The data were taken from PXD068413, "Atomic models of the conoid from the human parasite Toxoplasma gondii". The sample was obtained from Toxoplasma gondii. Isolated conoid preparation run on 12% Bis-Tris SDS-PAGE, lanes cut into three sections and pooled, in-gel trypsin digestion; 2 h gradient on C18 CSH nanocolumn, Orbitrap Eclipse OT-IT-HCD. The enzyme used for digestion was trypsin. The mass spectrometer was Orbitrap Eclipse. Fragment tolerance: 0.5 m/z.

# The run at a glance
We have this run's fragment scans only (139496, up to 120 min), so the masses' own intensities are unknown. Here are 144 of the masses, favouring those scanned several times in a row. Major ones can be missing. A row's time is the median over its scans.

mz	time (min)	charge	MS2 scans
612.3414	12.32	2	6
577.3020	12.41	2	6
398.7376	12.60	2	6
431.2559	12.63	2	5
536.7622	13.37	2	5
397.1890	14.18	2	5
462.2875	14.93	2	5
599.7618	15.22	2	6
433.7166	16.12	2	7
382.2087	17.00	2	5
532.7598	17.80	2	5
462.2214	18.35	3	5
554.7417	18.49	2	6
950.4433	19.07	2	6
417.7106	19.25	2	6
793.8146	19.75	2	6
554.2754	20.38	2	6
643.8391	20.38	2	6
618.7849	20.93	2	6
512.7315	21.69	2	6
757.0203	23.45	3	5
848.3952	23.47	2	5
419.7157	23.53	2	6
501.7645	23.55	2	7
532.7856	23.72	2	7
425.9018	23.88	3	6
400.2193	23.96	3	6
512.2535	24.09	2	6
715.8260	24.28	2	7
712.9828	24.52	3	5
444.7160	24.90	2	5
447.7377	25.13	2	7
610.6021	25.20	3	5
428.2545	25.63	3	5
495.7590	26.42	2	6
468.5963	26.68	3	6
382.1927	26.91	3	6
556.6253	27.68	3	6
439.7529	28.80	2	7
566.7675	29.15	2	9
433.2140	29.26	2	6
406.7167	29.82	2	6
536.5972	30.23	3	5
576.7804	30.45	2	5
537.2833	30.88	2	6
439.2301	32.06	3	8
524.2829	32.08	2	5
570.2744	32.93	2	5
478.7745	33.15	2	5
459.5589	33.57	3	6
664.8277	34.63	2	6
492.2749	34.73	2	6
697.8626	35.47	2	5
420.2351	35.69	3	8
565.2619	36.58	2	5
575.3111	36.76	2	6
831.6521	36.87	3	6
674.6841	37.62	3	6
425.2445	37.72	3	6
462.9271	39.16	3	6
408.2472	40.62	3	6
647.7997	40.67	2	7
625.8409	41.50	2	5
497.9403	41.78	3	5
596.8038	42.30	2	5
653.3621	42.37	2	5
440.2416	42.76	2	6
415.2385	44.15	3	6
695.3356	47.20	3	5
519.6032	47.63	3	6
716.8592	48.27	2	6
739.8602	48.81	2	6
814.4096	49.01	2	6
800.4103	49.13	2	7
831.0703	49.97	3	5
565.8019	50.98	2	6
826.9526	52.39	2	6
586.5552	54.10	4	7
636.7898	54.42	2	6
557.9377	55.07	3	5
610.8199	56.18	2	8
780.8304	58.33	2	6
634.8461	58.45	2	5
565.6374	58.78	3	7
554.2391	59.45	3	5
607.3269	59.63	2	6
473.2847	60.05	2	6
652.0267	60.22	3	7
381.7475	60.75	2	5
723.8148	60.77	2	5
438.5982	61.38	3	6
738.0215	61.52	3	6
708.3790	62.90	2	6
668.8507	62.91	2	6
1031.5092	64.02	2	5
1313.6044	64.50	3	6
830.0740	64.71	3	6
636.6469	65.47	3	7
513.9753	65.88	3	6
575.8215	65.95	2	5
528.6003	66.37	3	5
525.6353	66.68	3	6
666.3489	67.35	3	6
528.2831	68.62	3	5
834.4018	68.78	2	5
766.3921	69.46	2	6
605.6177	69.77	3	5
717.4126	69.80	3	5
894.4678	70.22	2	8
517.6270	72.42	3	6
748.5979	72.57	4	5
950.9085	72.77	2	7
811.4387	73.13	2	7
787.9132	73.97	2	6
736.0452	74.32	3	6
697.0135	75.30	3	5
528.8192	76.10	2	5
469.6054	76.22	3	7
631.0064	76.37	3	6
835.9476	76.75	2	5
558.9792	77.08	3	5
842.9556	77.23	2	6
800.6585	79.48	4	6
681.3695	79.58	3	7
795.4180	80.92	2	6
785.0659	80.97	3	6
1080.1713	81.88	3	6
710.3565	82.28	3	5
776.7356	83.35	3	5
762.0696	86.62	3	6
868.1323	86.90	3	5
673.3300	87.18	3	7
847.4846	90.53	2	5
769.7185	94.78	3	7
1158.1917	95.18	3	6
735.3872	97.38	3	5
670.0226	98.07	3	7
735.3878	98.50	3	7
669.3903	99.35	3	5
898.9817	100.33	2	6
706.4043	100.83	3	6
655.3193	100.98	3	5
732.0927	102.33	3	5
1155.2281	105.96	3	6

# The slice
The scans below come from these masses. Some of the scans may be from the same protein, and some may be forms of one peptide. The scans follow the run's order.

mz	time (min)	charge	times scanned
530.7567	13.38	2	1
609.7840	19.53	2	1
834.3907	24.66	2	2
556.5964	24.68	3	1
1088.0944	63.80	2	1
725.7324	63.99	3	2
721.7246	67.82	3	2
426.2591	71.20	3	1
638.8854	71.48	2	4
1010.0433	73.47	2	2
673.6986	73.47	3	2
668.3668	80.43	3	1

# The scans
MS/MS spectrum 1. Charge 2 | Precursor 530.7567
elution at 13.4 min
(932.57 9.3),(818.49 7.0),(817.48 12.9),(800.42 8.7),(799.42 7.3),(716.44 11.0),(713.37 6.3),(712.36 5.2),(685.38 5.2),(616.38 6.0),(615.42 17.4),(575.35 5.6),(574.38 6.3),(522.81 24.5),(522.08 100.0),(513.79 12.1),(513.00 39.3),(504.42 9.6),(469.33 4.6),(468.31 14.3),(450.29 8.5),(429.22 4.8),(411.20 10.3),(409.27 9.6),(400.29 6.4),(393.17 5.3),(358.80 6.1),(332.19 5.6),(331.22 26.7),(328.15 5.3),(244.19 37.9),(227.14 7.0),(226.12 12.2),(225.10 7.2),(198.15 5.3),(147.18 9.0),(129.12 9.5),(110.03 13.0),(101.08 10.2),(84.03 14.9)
Annotation: 147.18 y1 +K; 331.22 y3 +SP; 468.31 y4 +H; 615.42 y5 +F; 716.44 y6 +T; 358.80 y6 2+; 817.48 y7 +T; 932.57 y8 +D; 129.12 y1-H2O; 450.29 y4-H2O; 226.12 b2-H2O; 328.15 b3-NH3; 429.22 b4-NH3; 712.36 b6-H2O; 713.37 b6-NH3; 101.08 a1; 244.19 y2 or b2; 409.27 y7 2+ or b7 2+; 800.42 b7-NH3 or y7-NH3; 522.08 p-H2O 2+; 110.03 imm. H; 469.33 y4 isotope; 616.38 y5 isotope; 818.49 y7 isotope
Peptide matches:
* QDTTFHSPK (very strong)
Protein: Rhoptry metalloprotease toxolysin TLN1 (TLN1, S8G9G0)

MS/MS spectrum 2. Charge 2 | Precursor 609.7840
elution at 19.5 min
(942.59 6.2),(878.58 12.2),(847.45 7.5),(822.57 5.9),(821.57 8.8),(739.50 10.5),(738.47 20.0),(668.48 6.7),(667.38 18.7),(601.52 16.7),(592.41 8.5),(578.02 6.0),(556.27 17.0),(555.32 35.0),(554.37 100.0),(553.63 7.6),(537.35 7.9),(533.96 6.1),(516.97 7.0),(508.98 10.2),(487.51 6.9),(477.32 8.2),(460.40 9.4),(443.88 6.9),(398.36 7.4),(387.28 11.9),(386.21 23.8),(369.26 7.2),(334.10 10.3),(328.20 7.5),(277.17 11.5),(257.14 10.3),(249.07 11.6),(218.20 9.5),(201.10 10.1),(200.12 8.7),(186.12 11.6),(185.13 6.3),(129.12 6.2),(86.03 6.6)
Annotation: 386.21 y3 +PNR; 554.37 y5 +PA; 667.38 y6 +L; 738.47 y7 +A; 942.59 y9 +GM[+15.9949]; 277.17 b2 +M[+15.9949]E; 334.10 b3 +G; 369.26 y3-NH3; 537.35 y5-NH3; 249.07 a2; 86.03 imm. L/I; 555.32 y5 isotope; 668.48 y6 isotope; 739.50 y7 isotope
Peptide matches:
* M[+15.9949]EGM[+15.9949]ALPAPNR (very strong)
Protein: Rhoptry metalloprotease toxolysin TLN1 (TLN1, S8G9G0)

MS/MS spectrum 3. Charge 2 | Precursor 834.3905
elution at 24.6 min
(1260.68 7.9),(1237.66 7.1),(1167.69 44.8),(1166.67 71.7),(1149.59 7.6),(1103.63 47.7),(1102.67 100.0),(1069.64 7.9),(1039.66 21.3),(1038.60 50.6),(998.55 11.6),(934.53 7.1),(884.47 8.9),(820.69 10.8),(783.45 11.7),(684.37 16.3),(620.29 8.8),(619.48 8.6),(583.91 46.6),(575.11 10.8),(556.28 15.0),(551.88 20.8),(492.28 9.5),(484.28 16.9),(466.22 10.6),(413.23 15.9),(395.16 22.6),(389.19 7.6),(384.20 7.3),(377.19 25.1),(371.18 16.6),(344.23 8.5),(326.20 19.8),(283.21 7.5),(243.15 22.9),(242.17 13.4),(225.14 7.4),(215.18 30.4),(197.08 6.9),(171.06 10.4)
Annotation: 556.28 y4; 684.37 y5 +Q; 783.45 y6 +V; 884.47 y7 +T; 998.55 y8 +N; 1069.64 y9 +A; 1166.67 y10 +P; 583.91 y10 2+; 1237.66 y11 +A; 619.48 y11 2+; 243.15 b2 +EI; 344.23 b3 +T; 1149.59 y10-NH3; 225.14 b2-H2O; 326.20 b3-H2O; 413.23 b4-H2O; 484.28 b5-H2O; 215.18 a2; 1167.69 y10 isotope
Peptide matches:
* EITSAPANTVQSM[+15.9949]M[+15.9949]R (very strong)
Protein: Rhoptry metalloprotease toxolysin TLN1 (TLN1, S8G9G0)

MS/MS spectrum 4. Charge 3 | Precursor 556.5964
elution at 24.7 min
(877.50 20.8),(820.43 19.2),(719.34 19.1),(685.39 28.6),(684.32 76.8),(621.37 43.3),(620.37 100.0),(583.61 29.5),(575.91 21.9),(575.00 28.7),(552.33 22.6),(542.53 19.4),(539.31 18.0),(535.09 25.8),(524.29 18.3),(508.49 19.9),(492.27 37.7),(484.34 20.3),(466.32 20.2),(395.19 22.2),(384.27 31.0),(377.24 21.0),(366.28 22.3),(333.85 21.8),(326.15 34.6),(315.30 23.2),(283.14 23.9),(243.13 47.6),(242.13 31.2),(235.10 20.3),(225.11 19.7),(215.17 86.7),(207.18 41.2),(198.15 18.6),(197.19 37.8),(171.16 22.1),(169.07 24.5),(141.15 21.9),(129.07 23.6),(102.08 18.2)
The same neutral mass as scan 3, at another charge and at about the same time. The peaks in common include that scan's b2, y5 and y10 2+.
Annotation: 235.10 y3 2+ +M[+15.9949]M[+15.9949]R; 684.32 y5 +QS; 535.09 y9 2+; 583.61 y10 2+ +P; 243.13 b2 +EI; 575.00 y10-H2O 2+; 225.11 b2-H2O; 326.15 b3-H2O; 102.08 a1; 215.17 a2; 685.39 y5 isotope
Peptide matches:
* EITSAPANTVQSM[+15.9949]M[+15.9949]R (strong)
Protein: Rhoptry metalloprotease toxolysin TLN1 (TLN1, S8G9G0)

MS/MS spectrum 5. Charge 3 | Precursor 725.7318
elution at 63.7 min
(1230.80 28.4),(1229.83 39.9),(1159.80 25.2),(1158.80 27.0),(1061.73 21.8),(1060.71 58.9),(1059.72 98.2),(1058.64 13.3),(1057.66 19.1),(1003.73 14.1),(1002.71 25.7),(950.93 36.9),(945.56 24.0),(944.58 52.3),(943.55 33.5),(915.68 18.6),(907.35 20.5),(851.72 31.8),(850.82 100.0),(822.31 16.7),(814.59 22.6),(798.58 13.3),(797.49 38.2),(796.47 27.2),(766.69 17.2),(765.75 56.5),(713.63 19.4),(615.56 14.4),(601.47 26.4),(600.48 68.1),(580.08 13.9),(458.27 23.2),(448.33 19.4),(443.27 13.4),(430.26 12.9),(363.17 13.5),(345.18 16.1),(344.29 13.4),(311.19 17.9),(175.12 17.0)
Annotation: 175.12 y1 +R; 600.48 y5; 713.63 y6 +L; 814.59 y7 +T; 915.68 y8 +T; 1002.71 y9 +S; 1059.72 y10 +G; 1158.80 y11 +V; 580.08 y11 2+; 1229.83 y12 +A; 615.56 y12 2+; 765.75 y16 2+; 822.31 y17 2+ +L; 850.82 y18 2+ +G; 907.35 y19 2+ +L; 950.93 y20 2+ +S; 363.17 b4; 345.18 b4-H2O; 458.27 b5-H2O; 448.33 a5; 601.47 y5 isotope; 1003.73 y9 isotope; 1060.71 y10 isotope; 1230.80 y12 isotope
Peptide matches:
* AGM[+15.9949]SLGLGSGVAVGSTTLPTVKR (very strong)
Protein: Rhoptry metalloprotease toxolysin TLN1 (TLN1, S8G9G0)

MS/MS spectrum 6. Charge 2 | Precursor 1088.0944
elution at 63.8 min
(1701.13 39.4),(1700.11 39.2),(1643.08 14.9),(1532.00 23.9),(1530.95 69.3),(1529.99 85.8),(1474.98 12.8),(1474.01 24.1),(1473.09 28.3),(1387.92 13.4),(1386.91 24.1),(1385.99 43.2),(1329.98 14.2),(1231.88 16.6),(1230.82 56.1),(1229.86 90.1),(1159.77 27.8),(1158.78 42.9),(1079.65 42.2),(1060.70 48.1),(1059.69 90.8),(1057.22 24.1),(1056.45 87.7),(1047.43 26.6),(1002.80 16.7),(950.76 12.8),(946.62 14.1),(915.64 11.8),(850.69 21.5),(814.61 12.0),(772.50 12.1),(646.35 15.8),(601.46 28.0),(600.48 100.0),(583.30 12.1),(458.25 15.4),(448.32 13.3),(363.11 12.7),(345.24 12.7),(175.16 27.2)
Same neutral mass as scan 5, in a different charge state and at about the same time. Shared peaks include scan 5's y7, y8, y9, y10, y11, y12, y18 2+ and y20 2+.
Annotation: 175.16 y1 +R; 600.48 y5; 814.61 y7 +TL; 915.64 y8 +T; 1002.80 y9 +S; 1059.69 y10 +G; 1158.78 y11 +V; 1229.86 y12 +A; 1385.99 y14 +GV; 1473.09 y15 +S; 1529.99 y16 +G; 1643.08 y17 +L; 1700.11 y18 +G; 850.69 y18 2+; 950.76 y20 2+ +SL; 363.11 b4; 646.35 b7 +LGL; 946.62 b11; 345.24 b4-H2O; 458.25 b5-H2O; 772.50 b9-H2O; 448.32 a5; 601.46 y5 isotope; 1060.70 y10 isotope; 1159.77 y11 isotope; 1230.82 y12 isotope; 1386.91 y14 isotope; 1474.01 y15 isotope; 1530.95 y16 isotope; 1701.13 y18 isotope
Peptide matches:
* AGM[+15.9949]SLGLGSGVAVGSTTLPTVKR (very strong)
Protein: Rhoptry metalloprotease toxolysin TLN1 (TLN1, S8G9G0)

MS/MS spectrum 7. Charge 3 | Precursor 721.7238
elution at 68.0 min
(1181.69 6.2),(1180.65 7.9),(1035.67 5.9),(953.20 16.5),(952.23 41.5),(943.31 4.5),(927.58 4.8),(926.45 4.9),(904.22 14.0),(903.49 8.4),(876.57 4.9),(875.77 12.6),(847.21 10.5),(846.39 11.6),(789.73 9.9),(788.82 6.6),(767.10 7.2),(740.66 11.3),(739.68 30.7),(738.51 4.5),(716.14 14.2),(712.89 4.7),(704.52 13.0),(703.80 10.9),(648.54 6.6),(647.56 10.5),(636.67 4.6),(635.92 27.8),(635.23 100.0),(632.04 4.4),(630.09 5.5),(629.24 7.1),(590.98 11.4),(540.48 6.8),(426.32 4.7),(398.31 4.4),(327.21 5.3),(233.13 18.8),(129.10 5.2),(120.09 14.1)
Annotation: 1180.65 y12; 590.98 y12 2+; 647.56 y13 2+ +L; 703.80 y14 2+ +I; 739.68 y15 2+ +A; 788.82 y16 2+ +V; 846.39 y17 2+ +N[+0.9840]; 903.49 y18 2+ +N; 952.23 y19 2+ +P; 635.23 y19 3+; 129.10 y1-H2O; 233.13 a2; 120.09 imm. F; 1181.69 y12 isotope
Peptide matches:
* FLPNN[+0.9840]VAILPRPPGSGQGAEK (weak)
* FLPN[+0.9840]NVAILPRPPGSGQGAEK (very weak)
Same sequence; the site is what is uncertain.
Protein: Rhoptry metalloprotease toxolysin TLN1 (TLN1, S8G9G0)

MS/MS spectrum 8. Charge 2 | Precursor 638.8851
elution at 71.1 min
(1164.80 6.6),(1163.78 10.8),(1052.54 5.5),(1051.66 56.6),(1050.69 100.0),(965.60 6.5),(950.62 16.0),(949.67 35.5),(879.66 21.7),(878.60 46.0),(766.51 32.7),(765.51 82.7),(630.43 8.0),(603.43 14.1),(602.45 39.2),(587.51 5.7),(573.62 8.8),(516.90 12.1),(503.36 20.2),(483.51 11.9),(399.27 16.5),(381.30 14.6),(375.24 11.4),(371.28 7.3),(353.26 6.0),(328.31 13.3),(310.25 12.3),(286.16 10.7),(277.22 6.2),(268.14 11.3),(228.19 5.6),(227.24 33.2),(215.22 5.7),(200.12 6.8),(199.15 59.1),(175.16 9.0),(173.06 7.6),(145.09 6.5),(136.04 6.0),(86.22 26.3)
Annotation: 175.16 y1 +R; 375.24 y3 +SL; 503.36 y4 +Q; 602.45 y5 +V; 765.51 y6 +Y; 878.60 y7 +L; 949.67 y8 +A; 1050.69 y9 +T; 1163.78 y10 +L; 227.24 b2 +IL; 328.31 b3 +T; 399.27 b4 +A; 516.90 y9-H2O 2+; 573.62 y10-H2O 2+; 310.25 b3-H2O; 381.30 b4-H2O; 199.15 a2; 371.28 a4; 136.04 imm. Y; 603.43 y5 isotope; 766.51 y6 isotope; 879.66 y7 isotope; 950.62 y8 isotope; 1051.66 y9 isotope; 1164.80 y10 isotope
Peptide matches:
* ILTALYVQSLR (very strong)
Protein: Rhoptry metalloprotease toxolysin TLN1 (TLN1, S8G9G0)

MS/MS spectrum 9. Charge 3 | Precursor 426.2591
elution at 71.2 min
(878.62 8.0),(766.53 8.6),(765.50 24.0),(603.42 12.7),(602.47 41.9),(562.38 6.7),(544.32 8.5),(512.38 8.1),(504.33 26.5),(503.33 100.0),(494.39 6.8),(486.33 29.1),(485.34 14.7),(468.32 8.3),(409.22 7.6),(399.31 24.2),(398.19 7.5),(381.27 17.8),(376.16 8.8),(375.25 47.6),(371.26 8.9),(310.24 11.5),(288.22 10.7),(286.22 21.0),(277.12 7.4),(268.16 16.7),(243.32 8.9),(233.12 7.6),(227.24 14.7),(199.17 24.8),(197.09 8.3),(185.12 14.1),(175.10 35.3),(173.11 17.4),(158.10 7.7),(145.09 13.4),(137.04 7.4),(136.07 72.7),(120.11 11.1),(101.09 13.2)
The same neutral mass as scan 8, in a different charge state and at about the same time. Recurring here: that scan's b2, b4, y1, y3, y4, y5, y6 and y7.
Annotation: 175.10 y1 +R; 288.22 y2 +L; 375.25 y3 +S; 503.33 y4 +Q; 602.47 y5 +V; 765.50 y6 +Y; 878.62 y7 +L; 227.24 b2 +IL; 399.31 b4 +TA; 512.38 b5 +L; 158.10 y1-NH3; 485.34 y4-H2O; 310.24 b3-H2O; 381.27 b4-H2O; 494.39 b5-H2O; 199.17 a2; 371.26 a4; 486.33 y4-NH3 or b9-H2O 2+; 136.07 imm. Y; 376.16 y3 isotope; 504.33 y4 isotope; 603.42 y5 isotope; 766.53 y6 isotope
Peptide matches:
* ILTALYVQSLR (very strong)
Protein: Rhoptry metalloprotease toxolysin TLN1 (TLN1, S8G9G0)

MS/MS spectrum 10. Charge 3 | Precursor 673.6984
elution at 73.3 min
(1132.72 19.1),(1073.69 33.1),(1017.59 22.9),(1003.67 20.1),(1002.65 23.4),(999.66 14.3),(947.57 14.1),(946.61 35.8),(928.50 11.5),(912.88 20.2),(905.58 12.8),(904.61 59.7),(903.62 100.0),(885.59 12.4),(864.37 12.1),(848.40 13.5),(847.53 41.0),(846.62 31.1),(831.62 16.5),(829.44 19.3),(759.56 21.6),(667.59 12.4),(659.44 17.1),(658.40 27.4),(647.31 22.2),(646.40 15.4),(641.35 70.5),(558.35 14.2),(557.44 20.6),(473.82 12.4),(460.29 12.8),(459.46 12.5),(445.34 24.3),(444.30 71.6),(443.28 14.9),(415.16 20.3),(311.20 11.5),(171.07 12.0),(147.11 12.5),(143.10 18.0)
Relative to scan 5, the neutral mass is about 156.10 Da lighter. Moved by the same mass: scan 5's y5 to 444.30 (y4 here), y6 to 557.44 (y5 here), y7 to 658.40 (y6 here), y8 to 759.56 (y7 here), y9 to 846.62 (y8 here).
Annotation: 147.11 y1 +K; 444.30 y4 +PTV; 557.44 y5 +L; 658.40 y6 +T; 759.56 y7 +T; 846.62 y8 +S; 903.62 y9 +G; 1002.65 y10 +V; 1073.69 y11 +A; 646.40 b7; 847.53 b10 +GSG; 473.82 b11 2+ +V; 1017.59 b12 +A; 885.59 y9-H2O; 445.34 y4 isotope; 848.40 b10 isotope; 904.61 y9 isotope
Peptide matches:
* AGM[+15.9949]SLGLGSGVAVGSTTLPTVK (very strong)
Protein: Rhoptry metalloprotease toxolysin TLN1 (TLN1, S8G9G0)

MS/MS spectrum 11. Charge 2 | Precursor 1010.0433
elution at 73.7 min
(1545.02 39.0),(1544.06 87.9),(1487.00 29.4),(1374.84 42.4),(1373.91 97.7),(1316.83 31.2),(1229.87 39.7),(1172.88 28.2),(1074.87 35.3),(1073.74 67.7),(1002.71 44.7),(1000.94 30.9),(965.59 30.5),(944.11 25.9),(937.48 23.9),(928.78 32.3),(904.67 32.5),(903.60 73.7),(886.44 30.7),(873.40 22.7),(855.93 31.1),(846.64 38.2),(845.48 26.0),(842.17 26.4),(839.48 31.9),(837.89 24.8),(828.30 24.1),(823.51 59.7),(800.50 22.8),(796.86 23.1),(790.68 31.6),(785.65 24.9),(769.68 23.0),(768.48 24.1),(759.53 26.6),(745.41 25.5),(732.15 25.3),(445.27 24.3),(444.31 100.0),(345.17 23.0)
The same neutral mass as scan 10, at another charge and at about the same time. The peaks in common include scan 10's y4, y7, y8, y9, y10 and y11.
Annotation: 444.31 y4; 759.53 y7 +TTL; 846.64 y8 +S; 903.60 y9 +G; 1002.71 y10 +V; 1073.74 y11 +A; 1172.88 y12 +V; 1229.87 y13 +G; 1316.83 y14 +S; 1373.91 y15 +G; 1487.00 y16 +L; 1544.06 y17 +G; 790.68 b9; 345.17 b4-H2O; 1000.94 p-H2O 2+; 445.27 y4 isotope; 904.67 y9 isotope; 1074.87 y11 isotope; 1374.84 y15 isotope; 1545.02 y17 isotope
Peptide matches:
* AGM[+15.9949]SLGLGSGVAVGSTTLPTVK (very strong)
Protein: Rhoptry metalloprotease toxolysin TLN1 (TLN1, S8G9G0)

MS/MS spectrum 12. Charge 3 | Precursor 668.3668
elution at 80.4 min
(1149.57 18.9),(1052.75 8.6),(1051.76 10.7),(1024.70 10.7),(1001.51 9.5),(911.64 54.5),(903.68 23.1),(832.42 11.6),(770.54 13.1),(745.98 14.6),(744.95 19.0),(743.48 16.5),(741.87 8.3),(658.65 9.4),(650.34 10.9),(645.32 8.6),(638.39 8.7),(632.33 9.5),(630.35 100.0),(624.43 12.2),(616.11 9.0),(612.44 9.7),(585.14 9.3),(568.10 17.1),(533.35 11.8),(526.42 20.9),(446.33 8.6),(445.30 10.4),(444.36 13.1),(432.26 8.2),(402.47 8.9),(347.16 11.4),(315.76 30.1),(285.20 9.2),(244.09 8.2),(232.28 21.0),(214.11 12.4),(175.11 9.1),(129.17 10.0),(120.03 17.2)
Against scan 10, the neutral mass is about 15.99 Da lighter. Recurring here: that scan's y4 and y9. Shifted by that mass: scan 10's b7 to 630.35, b12 to 1001.51.
Annotation: 444.36 y4; 903.68 y9; 347.16 b4; 630.35 b7 +LGL; 315.76 b7 2+; 1001.51 b12; 612.44 b7-H2O; 432.26 a5; 129.17 b2 or y1-H2O
Peptide matches:
* AGMSLGLGSGVAVGSTTLPTVK (strong)
Protein: Rhoptry metalloprotease toxolysin TLN1 (TLN1, S8G9G0)

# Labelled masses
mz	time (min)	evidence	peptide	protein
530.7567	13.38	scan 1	QDTTFHSPK	TLN1
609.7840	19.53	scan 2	M[+15.9949]EGM[+15.9949]ALPAPNR	TLN1
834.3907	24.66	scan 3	EITSAPANTVQSM[+15.9949]M[+15.9949]R	TLN1
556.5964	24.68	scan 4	EITSAPANTVQSM[+15.9949]M[+15.9949]R	TLN1
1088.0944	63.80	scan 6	AGM[+15.9949]SLGLGSGVAVGSTTLPTVKR	TLN1
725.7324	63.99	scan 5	AGM[+15.9949]SLGLGSGVAVGSTTLPTVKR	TLN1
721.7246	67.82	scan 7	FLPNN[+0.9840]VAILPRPPGSGQGAEK (site uncertain)	TLN1
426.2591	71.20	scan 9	ILTALYVQSLR	TLN1
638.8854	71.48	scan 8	ILTALYVQSLR	TLN1
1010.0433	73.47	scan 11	AGM[+15.9949]SLGLGSGVAVGSTTLPTVK	TLN1
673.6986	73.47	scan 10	AGM[+15.9949]SLGLGSGVAVGSTTLPTVK	TLN1
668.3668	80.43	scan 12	AGMSLGLGSGVAVGSTTLPTVK	TLN1

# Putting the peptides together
- Scans 1, 2, 3, 4, 5, 6, 7, 8, 9, 10, 11 and 12: 7 peptides of Rhoptry metalloprotease toxolysin TLN1 (TLN1, S8G9G0). These scans cover residues 539-585, 610-618, 639-649 and 662-684 of its 1645 residues.